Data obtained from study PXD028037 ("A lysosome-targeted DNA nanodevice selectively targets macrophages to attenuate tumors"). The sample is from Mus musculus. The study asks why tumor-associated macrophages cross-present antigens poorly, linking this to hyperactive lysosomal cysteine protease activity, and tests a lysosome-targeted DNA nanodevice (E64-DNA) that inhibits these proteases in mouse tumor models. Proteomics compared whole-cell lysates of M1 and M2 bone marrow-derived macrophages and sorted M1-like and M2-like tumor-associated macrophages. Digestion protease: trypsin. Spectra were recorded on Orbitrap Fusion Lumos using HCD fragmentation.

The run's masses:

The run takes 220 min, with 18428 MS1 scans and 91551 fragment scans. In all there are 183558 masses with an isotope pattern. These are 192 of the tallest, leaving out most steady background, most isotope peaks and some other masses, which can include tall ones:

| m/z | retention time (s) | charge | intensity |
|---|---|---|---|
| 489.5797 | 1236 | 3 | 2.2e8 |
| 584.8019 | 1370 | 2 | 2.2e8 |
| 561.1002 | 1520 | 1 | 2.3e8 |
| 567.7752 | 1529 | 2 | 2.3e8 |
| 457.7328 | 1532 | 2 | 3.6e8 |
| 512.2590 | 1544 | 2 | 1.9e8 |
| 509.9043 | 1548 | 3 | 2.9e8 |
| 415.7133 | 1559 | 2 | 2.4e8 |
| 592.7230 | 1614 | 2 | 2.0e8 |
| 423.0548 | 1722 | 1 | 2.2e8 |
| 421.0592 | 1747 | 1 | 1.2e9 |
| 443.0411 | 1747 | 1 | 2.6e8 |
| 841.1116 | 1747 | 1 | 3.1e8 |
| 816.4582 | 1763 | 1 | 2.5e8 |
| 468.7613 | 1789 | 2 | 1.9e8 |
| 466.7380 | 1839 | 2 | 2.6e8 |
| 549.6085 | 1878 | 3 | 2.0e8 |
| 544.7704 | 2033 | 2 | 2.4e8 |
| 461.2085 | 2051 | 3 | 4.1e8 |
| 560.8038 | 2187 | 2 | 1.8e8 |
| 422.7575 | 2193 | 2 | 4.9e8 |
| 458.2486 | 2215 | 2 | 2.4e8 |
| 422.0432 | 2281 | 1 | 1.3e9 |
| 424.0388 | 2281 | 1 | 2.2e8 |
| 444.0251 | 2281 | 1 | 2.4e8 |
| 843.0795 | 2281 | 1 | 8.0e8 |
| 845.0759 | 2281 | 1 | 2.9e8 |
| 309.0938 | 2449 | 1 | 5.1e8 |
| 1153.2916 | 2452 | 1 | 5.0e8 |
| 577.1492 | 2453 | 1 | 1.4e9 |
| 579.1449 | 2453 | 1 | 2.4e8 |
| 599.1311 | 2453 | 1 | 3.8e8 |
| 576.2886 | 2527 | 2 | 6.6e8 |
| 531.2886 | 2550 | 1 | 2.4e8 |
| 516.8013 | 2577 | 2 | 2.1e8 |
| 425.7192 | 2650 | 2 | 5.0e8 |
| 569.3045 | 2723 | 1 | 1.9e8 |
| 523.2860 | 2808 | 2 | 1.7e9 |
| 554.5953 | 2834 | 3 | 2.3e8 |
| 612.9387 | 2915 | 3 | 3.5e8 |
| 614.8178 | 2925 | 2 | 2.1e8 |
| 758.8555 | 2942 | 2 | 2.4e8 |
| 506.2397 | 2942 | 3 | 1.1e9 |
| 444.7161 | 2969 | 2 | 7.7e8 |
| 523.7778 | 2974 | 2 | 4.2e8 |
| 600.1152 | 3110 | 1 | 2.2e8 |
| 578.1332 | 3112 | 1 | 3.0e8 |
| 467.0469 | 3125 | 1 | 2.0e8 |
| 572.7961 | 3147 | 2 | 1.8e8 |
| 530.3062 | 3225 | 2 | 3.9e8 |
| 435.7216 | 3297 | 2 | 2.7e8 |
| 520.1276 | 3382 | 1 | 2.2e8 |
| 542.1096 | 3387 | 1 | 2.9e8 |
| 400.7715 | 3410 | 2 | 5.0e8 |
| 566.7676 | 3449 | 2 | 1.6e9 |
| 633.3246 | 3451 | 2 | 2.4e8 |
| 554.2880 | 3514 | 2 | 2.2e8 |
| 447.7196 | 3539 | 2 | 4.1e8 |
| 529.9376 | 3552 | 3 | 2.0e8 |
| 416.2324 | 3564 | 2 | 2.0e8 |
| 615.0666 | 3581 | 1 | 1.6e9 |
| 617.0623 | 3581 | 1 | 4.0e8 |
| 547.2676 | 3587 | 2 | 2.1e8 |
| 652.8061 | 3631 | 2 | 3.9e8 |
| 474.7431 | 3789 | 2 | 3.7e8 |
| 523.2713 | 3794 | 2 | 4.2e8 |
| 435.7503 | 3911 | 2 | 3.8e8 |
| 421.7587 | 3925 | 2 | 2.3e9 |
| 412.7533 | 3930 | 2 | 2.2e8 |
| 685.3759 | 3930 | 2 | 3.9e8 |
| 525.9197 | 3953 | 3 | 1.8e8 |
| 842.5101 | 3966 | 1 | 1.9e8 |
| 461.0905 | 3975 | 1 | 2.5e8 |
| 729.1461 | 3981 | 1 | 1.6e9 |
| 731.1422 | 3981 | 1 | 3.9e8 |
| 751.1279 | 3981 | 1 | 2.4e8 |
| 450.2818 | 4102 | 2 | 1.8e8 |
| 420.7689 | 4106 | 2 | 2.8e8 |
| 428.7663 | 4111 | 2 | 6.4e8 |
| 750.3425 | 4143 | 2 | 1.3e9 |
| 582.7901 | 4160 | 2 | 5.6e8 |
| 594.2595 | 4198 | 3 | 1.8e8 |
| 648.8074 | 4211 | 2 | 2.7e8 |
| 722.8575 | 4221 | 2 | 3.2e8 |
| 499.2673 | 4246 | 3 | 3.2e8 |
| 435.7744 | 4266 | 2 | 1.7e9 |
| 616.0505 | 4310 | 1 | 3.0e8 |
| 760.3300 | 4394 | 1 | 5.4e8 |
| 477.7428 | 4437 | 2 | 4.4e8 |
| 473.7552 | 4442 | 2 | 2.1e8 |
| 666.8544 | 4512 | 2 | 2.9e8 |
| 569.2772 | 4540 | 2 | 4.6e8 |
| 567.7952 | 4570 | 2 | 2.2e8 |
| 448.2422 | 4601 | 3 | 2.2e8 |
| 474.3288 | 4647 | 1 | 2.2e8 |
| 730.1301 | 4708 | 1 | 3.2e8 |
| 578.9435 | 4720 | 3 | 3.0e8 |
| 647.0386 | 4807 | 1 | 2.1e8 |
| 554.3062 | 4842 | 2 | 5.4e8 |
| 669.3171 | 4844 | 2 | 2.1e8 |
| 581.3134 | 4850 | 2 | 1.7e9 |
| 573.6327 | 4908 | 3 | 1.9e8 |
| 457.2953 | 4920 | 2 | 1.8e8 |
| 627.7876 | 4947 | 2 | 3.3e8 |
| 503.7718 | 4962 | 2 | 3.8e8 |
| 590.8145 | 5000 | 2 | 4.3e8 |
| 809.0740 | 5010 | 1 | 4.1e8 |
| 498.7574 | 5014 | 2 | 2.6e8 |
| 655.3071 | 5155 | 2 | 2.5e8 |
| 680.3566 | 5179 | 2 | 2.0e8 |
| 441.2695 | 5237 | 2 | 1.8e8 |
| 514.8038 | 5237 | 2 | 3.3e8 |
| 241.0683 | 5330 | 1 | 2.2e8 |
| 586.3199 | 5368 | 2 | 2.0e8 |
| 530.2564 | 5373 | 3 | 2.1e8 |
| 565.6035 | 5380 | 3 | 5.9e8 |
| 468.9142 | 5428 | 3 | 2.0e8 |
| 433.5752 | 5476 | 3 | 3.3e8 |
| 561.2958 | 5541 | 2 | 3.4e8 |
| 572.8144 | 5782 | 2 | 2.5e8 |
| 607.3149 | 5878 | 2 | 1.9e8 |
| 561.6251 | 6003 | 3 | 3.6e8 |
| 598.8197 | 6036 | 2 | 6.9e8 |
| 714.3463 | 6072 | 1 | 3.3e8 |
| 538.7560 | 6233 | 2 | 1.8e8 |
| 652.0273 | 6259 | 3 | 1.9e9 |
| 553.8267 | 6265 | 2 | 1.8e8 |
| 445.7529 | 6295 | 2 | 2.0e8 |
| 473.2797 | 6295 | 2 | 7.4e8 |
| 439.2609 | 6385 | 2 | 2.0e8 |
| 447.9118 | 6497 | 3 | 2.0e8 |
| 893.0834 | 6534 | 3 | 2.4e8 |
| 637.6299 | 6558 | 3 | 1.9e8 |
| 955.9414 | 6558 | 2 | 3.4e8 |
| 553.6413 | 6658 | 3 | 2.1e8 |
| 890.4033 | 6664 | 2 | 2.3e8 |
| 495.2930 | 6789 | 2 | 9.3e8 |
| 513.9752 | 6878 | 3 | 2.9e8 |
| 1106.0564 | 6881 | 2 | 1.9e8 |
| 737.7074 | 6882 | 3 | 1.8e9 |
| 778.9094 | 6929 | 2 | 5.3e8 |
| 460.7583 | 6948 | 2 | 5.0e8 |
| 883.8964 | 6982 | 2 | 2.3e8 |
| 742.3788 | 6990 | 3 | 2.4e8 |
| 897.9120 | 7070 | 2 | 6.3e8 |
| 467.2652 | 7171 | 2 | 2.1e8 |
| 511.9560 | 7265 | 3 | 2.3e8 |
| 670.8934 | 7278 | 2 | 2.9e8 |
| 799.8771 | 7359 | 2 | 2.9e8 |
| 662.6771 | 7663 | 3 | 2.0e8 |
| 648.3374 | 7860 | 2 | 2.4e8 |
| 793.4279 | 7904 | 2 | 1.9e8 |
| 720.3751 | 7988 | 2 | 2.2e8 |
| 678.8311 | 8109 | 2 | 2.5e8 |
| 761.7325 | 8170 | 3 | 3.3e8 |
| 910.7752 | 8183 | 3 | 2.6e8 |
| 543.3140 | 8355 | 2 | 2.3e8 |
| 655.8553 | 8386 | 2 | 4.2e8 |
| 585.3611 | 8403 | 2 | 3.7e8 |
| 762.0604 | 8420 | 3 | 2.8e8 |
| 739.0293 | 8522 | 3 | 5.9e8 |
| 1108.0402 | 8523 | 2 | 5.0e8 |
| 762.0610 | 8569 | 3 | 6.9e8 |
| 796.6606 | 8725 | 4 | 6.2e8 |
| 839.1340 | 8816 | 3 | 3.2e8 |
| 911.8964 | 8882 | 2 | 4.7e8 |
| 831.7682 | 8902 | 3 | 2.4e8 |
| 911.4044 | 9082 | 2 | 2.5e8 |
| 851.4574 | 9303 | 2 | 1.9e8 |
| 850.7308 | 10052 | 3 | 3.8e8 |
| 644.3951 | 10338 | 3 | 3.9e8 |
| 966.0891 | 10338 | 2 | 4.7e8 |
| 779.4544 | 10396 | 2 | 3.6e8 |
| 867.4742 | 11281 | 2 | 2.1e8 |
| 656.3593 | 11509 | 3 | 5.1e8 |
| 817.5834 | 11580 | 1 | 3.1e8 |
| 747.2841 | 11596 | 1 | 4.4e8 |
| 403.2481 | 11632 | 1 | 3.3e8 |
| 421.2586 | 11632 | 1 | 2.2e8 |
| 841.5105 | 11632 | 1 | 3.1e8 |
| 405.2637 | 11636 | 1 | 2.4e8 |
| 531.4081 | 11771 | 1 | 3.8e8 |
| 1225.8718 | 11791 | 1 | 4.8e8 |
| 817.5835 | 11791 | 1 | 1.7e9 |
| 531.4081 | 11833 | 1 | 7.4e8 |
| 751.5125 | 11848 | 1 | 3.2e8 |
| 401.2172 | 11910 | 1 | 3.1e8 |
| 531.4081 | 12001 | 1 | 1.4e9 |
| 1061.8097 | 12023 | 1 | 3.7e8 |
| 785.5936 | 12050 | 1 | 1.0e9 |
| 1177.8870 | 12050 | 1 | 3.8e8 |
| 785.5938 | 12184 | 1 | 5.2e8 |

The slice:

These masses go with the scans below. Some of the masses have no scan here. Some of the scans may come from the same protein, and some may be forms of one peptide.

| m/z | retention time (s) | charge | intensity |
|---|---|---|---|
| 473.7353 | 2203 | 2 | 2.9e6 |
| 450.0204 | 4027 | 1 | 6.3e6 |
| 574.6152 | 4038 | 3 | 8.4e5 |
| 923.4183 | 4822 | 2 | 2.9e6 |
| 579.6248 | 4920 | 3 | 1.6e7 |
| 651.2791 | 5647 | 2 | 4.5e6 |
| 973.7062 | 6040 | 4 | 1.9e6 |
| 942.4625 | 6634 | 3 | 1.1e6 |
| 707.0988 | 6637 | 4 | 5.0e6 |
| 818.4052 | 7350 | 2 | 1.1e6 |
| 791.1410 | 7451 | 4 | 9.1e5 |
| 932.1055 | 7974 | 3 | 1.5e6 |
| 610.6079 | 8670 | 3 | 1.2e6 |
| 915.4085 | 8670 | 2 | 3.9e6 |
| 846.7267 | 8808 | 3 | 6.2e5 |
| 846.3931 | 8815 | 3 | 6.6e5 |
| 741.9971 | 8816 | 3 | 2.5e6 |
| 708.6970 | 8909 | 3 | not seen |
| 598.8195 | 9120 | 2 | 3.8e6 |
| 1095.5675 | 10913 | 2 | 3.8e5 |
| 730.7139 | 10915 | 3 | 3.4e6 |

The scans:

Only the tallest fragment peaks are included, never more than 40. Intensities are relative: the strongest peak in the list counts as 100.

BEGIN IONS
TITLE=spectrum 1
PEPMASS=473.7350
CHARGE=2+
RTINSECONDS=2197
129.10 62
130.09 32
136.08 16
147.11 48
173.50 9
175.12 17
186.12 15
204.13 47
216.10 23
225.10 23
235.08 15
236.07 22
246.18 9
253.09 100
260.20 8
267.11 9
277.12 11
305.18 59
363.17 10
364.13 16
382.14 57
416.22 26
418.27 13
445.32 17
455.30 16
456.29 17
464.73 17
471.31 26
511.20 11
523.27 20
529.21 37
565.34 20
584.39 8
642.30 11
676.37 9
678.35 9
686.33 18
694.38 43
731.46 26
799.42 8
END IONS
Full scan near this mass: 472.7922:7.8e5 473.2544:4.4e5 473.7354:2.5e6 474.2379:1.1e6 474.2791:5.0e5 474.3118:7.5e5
Labelled peaks:
  147.11 y(1)
  204.13 y(2)
  305.18 y(3)
  418.27 y(4)
  565.34 y(5)
  694.38 y(6)
  416.22 y(7) 2+
  253.09 b(2)
  382.14 b(3)
  529.21 b(4)
  642.30 b(5)
  129.10 y(1)-H2O
  130.09 y(1)-NH3
  186.12 y(2)-H2O
  676.37 y(6)-H2O
  235.08 b(2)-H2O
  364.13 b(3)-H2O
  511.20 b(4)-H2O
  363.17 b(6)-H2O 2+
  225.10 a(2)
  464.73 parent-H2O 2+
  267.11 internal-HE
  277.12 internal-EF
Interpretation: DHEFITGK, probability 99%

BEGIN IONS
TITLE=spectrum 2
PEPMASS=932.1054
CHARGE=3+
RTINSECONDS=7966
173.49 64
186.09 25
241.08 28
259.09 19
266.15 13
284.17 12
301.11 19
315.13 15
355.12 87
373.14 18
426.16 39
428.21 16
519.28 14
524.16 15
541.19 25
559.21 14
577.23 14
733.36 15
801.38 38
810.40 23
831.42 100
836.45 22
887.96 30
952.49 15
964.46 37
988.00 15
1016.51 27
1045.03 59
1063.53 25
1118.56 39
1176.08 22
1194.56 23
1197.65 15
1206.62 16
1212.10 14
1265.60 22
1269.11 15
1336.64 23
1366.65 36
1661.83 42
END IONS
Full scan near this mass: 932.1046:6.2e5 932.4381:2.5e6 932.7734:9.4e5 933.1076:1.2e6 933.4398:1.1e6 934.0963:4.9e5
Labelled peaks:
  519.28 y(4)
  836.45 y(7)
  1206.62 y(11)
  1366.65 y(12)
  733.36 y(13) 2+
  1661.83 y(15)
  831.42 y(15) 2+
  887.96 y(16) 2+
  952.49 y(17) 2+
  988.00 y(18) 2+
  1016.51 y(19) 2+
  1045.03 y(20) 2+
  1118.56 y(21) 2+
  1176.08 y(22) 2+
  259.09 b(2)
  373.14 b(3)
  559.21 b(5)
  241.08 b(2)-H2O
  355.12 b(3)-H2O
  426.16 b(4)-H2O
  541.19 b(5)-H2O
  186.09 internal-NA
  301.11 internal-NAD
  315.13 internal-ENA
Interpretation: EENADFGGAELPVVC(+57.02)GNAQGFLDKEK, probability 99%

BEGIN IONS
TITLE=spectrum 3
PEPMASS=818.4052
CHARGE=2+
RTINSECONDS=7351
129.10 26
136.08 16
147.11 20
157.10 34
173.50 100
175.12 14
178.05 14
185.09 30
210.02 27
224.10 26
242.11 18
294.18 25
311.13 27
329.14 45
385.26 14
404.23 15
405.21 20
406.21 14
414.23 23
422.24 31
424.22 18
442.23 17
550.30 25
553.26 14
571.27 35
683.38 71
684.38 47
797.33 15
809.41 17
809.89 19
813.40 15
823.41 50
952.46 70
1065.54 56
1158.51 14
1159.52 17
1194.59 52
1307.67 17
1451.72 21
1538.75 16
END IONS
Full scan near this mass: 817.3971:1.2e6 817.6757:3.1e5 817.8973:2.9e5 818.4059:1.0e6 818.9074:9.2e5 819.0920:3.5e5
Labelled peaks:
  147.11 y(1)
  294.18 y(2)
  422.24 y(3)
  550.30 y(4)
  823.41 y(6)
  952.46 y(7)
  1065.54 y(8)
  1194.59 y(9)
  1307.67 y(10)
  1451.72 y(12)
  1538.75 y(13)
  185.09 b(2)
  242.11 b(3)
  329.14 b(4)
  442.23 b(5)
  571.27 b(6)
  813.40 b(8)
  129.10 y(1)-H2O
  404.23 y(3)-H2O
  405.21 y(3)-NH3
  224.10 b(3)-H2O
  311.13 b(4)-H2O
  424.22 b(5)-H2O
  553.26 b(6)-H2O
  157.10 a(2)
  414.23 a(5)
  809.41 parent-H2O 2+
  809.89 parent-NH3 2+
Interpretation: PSGSLELEC(+57.02)LQQFK, probability 99%

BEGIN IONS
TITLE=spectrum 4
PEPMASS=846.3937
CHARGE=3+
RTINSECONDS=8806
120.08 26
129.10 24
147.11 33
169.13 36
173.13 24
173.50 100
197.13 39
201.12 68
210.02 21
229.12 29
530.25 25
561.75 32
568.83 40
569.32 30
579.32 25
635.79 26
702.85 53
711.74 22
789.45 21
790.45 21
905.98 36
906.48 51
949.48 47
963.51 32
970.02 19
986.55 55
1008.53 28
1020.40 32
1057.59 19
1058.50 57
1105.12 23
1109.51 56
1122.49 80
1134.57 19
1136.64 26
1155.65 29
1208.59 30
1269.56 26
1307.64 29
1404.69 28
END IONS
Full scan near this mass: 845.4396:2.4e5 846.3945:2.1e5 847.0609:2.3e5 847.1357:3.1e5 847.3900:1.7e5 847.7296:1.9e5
Relative to scan 2, the neutral mass is about 257.14 Da lighter. Moved by the same mass, divided by the ion's charge: that scan's y(7) to 579.32 (y(5) here), y(11) to 949.48 (y(9) here), y(12) to 1109.51 (y(10) here), y(15) to 1404.69 (y(13) here), y(15) 2+ to 702.85 (y(13) 2+ here).
Labelled peaks:
  147.11 y(1)
  579.32 y(5)
  949.48 y(9)
  1109.51 y(10)
  1208.59 y(11)
  1307.64 y(12)
  1404.69 y(13)
  702.85 y(13) 2+
  1020.40 b(10)
  129.10 y(1)-H2O
  120.08 Imm-F
Interpretation: EENADFGGAELPVVC(+57.02)GNAQGFLDK, probability 90%

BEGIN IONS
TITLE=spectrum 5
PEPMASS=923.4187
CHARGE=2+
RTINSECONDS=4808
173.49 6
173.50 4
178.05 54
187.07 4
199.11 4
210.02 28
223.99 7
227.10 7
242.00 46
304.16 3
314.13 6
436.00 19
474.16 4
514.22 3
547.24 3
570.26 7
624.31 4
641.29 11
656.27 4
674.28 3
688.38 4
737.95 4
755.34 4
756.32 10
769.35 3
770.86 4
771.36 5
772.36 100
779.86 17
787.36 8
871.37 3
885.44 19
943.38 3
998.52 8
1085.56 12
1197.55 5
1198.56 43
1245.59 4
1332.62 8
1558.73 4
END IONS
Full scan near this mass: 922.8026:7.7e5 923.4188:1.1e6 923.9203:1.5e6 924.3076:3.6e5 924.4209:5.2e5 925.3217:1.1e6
Labelled peaks:
  304.16 y(2)
  547.24 y(4)
  772.36 y(6)
  885.44 y(7)
  998.52 y(8)
  1085.56 y(9)
  1245.59 y(10)
  1332.62 y(11)
  1558.73 y(13)
  779.86 y(13) 2+
  187.07 b(2)
  514.22 b(5)
  755.34 y(6)-NH3
  770.86 y(13)-H2O 2+
  943.38 b(9)-H2O
  199.11 internal-TP
  227.10 internal-PE
  314.13 internal-PES
  474.16 internal-PESC(+57.02)
  674.28 internal-PESC(+57.02)SL
  771.36 y(13)-H2O 2+ iso1
Interpretation: DATPESC(+57.02)SLLPQNEER, probability 99%

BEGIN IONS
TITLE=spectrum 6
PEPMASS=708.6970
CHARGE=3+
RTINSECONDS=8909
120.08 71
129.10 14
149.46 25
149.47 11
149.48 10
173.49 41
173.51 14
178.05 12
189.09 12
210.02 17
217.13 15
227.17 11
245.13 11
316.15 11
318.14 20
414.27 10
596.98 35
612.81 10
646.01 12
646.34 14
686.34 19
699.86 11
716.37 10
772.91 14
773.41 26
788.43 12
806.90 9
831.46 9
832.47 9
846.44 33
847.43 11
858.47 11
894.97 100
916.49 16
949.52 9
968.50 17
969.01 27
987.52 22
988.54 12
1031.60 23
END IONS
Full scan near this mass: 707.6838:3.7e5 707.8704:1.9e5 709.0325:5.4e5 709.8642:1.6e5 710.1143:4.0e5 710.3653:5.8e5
Labelled peaks:
  716.37 y(12) 2+
  772.91 y(13) 2+
  846.44 y(14) 2+
  894.97 y(15) 2+
  596.98 y(15) 3+
  968.50 y(16) 2+
  189.09 b(2)
  129.10 y(1)-H2O
  318.14 b(3)-H2O
  120.08 Imm-F
  773.41 y(13) 2+ iso1
  969.01 y(16) 2+ iso1
Interpretation: STFPFLESLRDHEFITGK, probability 90%

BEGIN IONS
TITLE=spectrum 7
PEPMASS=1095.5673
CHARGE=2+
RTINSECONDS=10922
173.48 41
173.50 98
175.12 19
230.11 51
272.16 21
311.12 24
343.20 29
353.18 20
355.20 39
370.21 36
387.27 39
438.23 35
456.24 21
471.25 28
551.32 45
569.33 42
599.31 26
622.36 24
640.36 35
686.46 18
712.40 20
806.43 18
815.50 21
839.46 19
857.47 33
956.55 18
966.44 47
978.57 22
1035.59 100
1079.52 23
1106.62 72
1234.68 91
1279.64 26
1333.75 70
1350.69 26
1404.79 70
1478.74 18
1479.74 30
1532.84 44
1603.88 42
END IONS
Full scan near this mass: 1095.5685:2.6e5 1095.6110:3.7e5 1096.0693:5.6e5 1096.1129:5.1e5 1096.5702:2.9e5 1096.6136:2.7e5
Labelled peaks:
  966.44 y(8)
  1079.52 y(9)
  1279.64 y(11)
  1478.74 y(13)
  230.11 b(2)
  343.20 b(3)
  471.25 b(4)
  599.31 b(5)
  712.40 b(6)
  1479.74 y(13) iso1
Interpretation: TQLQQIQASLLC(+57.02)SMEQALK, probability 99%
Probably mixed in: TGLTTLAQAVQAGYEVTVLVR, charge 2, m/z 1095.61; its peaks: y(1) 175.12, b(3) 272.16, y(3) 387.27, y(7) 815.50, b(9) 857.47, y(9) 1035.59, y(10) 1106.62, y(11) 1234.68, y(12) 1333.75, y(13) 1404.79, y(14) 1532.84, y(15) 1603.88

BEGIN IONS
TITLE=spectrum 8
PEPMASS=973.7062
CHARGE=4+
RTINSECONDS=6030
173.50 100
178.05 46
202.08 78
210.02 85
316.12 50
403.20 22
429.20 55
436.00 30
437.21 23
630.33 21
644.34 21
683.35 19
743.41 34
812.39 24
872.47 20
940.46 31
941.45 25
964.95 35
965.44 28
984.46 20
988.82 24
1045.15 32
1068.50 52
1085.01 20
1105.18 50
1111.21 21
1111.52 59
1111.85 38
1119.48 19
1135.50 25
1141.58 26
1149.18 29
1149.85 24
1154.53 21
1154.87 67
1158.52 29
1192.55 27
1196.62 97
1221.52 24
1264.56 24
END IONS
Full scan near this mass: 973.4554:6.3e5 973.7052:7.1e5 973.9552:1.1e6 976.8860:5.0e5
Labelled peaks:
  403.20 y(3)
  644.34 y(5)
  743.41 y(6)
  940.46 y(16) 2+
  1154.53 y(30) 3+
  202.08 b(2)
  316.12 b(3)
  429.20 b(4)
  1154.87 y(30) 3+ iso1
Interpretation: NSNLMQANQTENHQLAESPGHLDSC(+57.02)ELQVQLNNR via the M+2 peak, probability 60%; or something unlisted, probability 40%

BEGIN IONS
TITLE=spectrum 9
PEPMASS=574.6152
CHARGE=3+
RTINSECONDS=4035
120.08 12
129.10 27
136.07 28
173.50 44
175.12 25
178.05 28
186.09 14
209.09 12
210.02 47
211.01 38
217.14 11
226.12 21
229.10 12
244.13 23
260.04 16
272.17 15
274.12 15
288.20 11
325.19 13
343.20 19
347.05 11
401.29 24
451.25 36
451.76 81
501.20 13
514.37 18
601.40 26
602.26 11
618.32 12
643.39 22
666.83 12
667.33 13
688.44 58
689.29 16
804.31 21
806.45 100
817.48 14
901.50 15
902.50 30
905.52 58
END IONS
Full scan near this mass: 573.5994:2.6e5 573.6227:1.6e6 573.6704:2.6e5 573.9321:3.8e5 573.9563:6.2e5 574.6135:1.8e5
Labelled peaks:
  175.12 y(1)
  288.20 y(2)
  401.29 y(3)
  514.37 y(4)
  601.40 y(5)
  688.44 y(6)
  817.48 y(7)
  501.20 b(5)
  602.26 b(6)
  689.29 b(7)
  804.31 b(8)
  901.50 y(8)-NH3
  451.25 y(8)-NH3 2+
Interpretation: DRGGDTSDTESSIIIR, probability 99%

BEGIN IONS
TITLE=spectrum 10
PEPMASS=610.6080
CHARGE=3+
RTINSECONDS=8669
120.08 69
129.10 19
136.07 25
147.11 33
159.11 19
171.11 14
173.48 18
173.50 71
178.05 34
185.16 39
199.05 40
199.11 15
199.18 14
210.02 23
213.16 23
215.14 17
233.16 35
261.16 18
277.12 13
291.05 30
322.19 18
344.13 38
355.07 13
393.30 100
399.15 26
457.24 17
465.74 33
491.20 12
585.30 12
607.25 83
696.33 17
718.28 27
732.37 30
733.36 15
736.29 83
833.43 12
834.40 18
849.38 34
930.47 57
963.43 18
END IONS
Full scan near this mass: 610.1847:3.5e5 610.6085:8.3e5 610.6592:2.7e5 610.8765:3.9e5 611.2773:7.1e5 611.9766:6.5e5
Labelled peaks:
  147.11 y(1)
  607.25 y(5)
  736.29 y(6)
  849.38 y(7)
  261.16 b(2)
  129.10 y(1)-H2O
  718.28 y(6)-H2O
  834.40 b(7)-H2O
  963.43 b(8)-H2O
  233.16 a(2)
  344.13 internal-PMD
  491.20 internal-PMDF
  120.08 Imm-F
Interpretation: LFTPMDFEIEGNC(+57.02)EK, probability 90%

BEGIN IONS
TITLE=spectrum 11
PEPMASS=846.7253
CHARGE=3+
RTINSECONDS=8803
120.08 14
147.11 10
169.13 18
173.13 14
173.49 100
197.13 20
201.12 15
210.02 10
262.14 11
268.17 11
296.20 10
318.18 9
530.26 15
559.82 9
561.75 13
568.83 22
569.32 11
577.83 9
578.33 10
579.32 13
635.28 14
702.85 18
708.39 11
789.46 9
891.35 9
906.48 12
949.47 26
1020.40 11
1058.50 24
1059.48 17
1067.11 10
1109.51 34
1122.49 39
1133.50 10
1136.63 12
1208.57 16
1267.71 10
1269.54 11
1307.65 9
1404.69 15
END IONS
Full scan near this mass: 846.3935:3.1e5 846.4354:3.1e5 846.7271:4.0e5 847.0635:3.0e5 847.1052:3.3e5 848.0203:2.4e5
Labelled peaks:
  147.11 y(1)
  262.14 y(2)
  579.32 y(5)
  949.47 y(9)
  1109.51 y(10)
  1208.57 y(11)
  1307.65 y(12)
  1404.69 y(13)
  702.85 y(13) 2+
  891.35 b(9)
  1020.40 b(10)
  1133.50 b(11)
  296.20 internal-PVV
  318.18 internal-GFL
  120.08 Imm-F
Interpretation: EENADFGGAELPVVC(+57.02)GNAQGFLDK via the M+1 peak, probability 90%

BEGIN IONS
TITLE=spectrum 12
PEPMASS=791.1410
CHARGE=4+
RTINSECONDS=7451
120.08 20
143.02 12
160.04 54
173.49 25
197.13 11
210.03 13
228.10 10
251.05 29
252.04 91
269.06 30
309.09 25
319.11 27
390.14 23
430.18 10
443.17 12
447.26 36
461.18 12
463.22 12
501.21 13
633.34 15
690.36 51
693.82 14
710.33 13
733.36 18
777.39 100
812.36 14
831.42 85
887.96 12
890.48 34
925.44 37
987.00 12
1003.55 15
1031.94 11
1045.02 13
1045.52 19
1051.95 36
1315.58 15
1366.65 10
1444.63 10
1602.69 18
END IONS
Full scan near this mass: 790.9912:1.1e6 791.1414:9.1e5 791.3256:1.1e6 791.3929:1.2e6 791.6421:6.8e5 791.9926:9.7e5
Labelled peaks:
  1366.65 y(12)
  733.36 y(13) 2+
  831.42 y(15) 2+
  887.96 y(16) 2+
  1045.02 y(20) 2+
  925.44 b(8)
  463.22 b(8) 2+
  693.82 b(13) 2+
  120.08 Imm-F
  1045.52 y(20) 2+ iso1
Interpretation: IPREENADFGGAELPVVC(+57.02)GNAQGFLDKEK via the M+1 peak, probability 60%; or something unlisted, probability 40%

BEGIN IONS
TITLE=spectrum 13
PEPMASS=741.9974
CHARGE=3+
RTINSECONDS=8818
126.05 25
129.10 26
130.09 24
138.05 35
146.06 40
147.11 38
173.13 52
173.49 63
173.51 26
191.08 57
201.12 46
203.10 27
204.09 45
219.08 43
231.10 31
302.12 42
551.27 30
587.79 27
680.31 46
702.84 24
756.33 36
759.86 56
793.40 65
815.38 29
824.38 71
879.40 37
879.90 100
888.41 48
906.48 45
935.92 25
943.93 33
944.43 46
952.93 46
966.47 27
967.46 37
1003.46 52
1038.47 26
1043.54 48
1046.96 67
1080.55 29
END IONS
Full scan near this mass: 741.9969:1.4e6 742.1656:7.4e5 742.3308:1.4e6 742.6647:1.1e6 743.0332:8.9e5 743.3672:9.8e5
Labelled peaks:
  147.11 y(1)
  551.27 y(4)
  680.31 y(5)
  793.40 y(6)
  906.48 y(7)
  1043.54 y(8)
  587.79 y(9) 2+
  702.84 y(11) 2+
  759.86 y(12) 2+
  824.38 y(13) 2+
  888.41 y(14) 2+
  952.93 y(15) 2+
  1003.46 y(16) 2+
  1046.96 y(17) 2+
  219.08 b(2)
  129.10 y(1)-H2O
  130.09 y(1)-NH3
  815.38 y(13)-H2O 2+
  879.40 y(14)-H2O 2+
  879.90 y(14)-NH3 2+
  943.93 y(15)-H2O 2+
  944.43 y(15)-NH3 2+
  1038.47 y(17)-NH3 2+
  302.12 b(3)-H2O
  191.08 a(2)
  203.10 internal-TE-CO
  231.10 internal-TE
Interpretation: MSTEQENTEMHLIEC(+57.02)MLK, probability 99%

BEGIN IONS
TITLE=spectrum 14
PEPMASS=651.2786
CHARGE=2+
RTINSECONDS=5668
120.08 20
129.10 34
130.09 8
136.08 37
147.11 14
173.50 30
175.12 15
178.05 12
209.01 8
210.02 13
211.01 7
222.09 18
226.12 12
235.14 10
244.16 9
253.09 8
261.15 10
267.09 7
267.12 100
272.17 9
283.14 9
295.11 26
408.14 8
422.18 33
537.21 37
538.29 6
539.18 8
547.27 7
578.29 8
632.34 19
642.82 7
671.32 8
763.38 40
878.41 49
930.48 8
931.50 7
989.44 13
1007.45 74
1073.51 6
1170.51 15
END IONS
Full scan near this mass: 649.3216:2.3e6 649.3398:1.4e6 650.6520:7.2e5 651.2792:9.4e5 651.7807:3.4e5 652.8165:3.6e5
Labelled peaks:
  175.12 y(1)
  422.18 y(3)
  537.21 y(4)
  763.38 y(6)
  878.41 y(7)
  1007.45 y(8)
  1170.51 y(9)
  295.11 b(2)
  539.18 b(4)
  989.44 y(8)-H2O
  267.12 a(2)
  408.14 internal-YED
  136.08 Imm-Y
Interpretation: MYEDLLDSC(+57.02)R, probability 99%

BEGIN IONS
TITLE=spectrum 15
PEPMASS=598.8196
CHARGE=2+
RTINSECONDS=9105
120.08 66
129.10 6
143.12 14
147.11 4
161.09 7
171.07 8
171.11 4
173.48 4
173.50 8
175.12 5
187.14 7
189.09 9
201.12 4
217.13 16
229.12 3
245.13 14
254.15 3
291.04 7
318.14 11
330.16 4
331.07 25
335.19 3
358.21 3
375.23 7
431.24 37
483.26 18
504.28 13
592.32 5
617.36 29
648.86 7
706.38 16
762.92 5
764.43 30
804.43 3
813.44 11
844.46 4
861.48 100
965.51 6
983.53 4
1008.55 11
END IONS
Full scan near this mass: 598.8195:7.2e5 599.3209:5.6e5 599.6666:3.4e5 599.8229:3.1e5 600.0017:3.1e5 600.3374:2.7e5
Labelled peaks:
  175.12 y(1)
  375.23 y(3)
  504.28 y(4)
  617.36 y(5)
  764.43 y(6)
  861.48 y(7)
  431.24 y(7) 2+
  1008.55 y(8)
  189.09 b(2)
  358.21 y(3)-NH3
  844.46 y(7)-NH3
  171.07 b(2)-H2O
  318.14 b(3)-H2O
  161.09 a(2)
  201.12 internal-SL
  217.13 internal-FP-CO
  245.13 internal-FP
  330.16 internal-LES
  120.08 Imm-F
Interpretation: STFPFLESLR, probability 99%

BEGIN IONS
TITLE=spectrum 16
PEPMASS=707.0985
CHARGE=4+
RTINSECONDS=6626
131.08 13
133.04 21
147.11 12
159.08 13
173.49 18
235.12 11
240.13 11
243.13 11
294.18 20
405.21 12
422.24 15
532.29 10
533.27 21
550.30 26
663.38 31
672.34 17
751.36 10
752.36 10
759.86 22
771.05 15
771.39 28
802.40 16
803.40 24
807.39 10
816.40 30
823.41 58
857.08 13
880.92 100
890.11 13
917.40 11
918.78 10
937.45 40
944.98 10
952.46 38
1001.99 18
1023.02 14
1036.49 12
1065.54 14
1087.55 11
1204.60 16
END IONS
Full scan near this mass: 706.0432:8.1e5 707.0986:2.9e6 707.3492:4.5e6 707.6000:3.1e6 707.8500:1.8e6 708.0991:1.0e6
Against scan 3, the neutral mass is about 1189.57 Da heavier. Shared peaks include that scan's y(1), y(2), y(3), y(4), y(6), y(7) and y(8).
Labelled peaks:
  147.11 y(1)
  294.18 y(2)
  422.24 y(3)
  550.30 y(4)
  663.38 y(5)
  823.41 y(6)
  952.46 y(7)
  1065.54 y(8)
  533.27 y(8) 2+
  944.98 y(16) 2+
  1023.02 y(18) 2+
  1087.55 y(19) 2+
  771.05 y(20) 3+
  1204.60 y(21) 2+
  803.40 y(21) 3+
  918.78 y(24) 3+
  159.08 b(2)
  759.86 b(15) 2+
  816.40 b(16) 2+
  880.92 b(17) 2+
  937.45 b(18) 2+
  1001.99 b(19) 2+
  405.21 y(3)-NH3
  532.29 y(4)-H2O
  240.13 b(3)-H2O
  807.39 b(16)-H2O 2+
  131.08 a(2)
  235.12 internal-PH
  243.13 internal-LE
  133.04 Imm-C(cam)
  771.39 y(20) 3+ iso1
Interpretation: ASVC(+57.02)PHEGVPRPSGSLELEC(+57.02)LQQFK, probability 99%

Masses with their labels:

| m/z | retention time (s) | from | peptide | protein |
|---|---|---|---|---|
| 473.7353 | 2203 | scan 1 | DHEFITGK | Sp100 |
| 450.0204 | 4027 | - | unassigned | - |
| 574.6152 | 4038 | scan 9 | DRGGDTSDTESSIIIR | Sp100 |
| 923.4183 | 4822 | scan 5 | DATPESC(+57.02)SLLPQNEER | Sp100 |
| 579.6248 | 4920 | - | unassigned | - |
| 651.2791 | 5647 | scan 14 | MYEDLLDSC(+57.02)R | Sp100 (or a close relative) |
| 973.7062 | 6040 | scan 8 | NSNLMQANQTENHQLAESPGHLDSC(+57.02)ELQVQLNNR via the M+2 peak (uncertain) | Sp100, if the peptide is right |
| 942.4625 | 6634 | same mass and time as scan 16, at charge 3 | ASVC(+57.02)PHEGVPRPSGSLELEC(+57.02)LQQFK | Hk3 |
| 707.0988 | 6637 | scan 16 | ASVC(+57.02)PHEGVPRPSGSLELEC(+57.02)LQQFK | Hk3 |
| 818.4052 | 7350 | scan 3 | PSGSLELEC(+57.02)LQQFK | Hk3 |
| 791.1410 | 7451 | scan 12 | IPREENADFGGAELPVVC(+57.02)GNAQGFLDKEK via the M+1 peak (uncertain) | Sp100, if the peptide is right |
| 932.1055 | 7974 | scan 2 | EENADFGGAELPVVC(+57.02)GNAQGFLDKEK | Sp100 |
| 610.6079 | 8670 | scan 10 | LFTPMDFEIEGNC(+57.02)EK | Sp100 |
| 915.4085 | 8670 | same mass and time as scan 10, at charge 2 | LFTPMDFEIEGNC(+57.02)EK | Sp100 |
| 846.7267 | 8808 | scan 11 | EENADFGGAELPVVC(+57.02)GNAQGFLDK via the M+1 peak | Sp100 |
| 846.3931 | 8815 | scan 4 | EENADFGGAELPVVC(+57.02)GNAQGFLDK | Sp100 |
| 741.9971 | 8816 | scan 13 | MSTEQENTEMHLIEC(+57.02)MLK | Sp100 (or a close relative) |
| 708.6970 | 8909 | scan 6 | STFPFLESLRDHEFITGK | Sp100 |
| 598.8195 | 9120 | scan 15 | STFPFLESLR | Sp100 (or a close relative) |
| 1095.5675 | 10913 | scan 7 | TQLQQIQASLLC(+57.02)SMEQALK | Hk3 |
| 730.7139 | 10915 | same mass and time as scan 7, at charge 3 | TQLQQIQASLLC(+57.02)SMEQALK | Hk3 |

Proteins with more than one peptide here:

- Scans 1, 2, 4, 5, 6, 9, 10, 11, 13, 14 and 15: 10 peptides of Nuclear autoantigen Sp-100 (Sp100, O35892). These scans cover residues 10-27, 42-69, 207-222, 308-323, 378-403 and 420-434 of its 482 residues. 3 of the peptides could also come from a close relative. Scans 8 and 12 may belong here too.
- Scans 3, 7 and 16: 3 peptides of Hexokinase-3 (Hk3, Q3TRM8). These scans cover residues 15-39 and 43-61 of its 922 residues.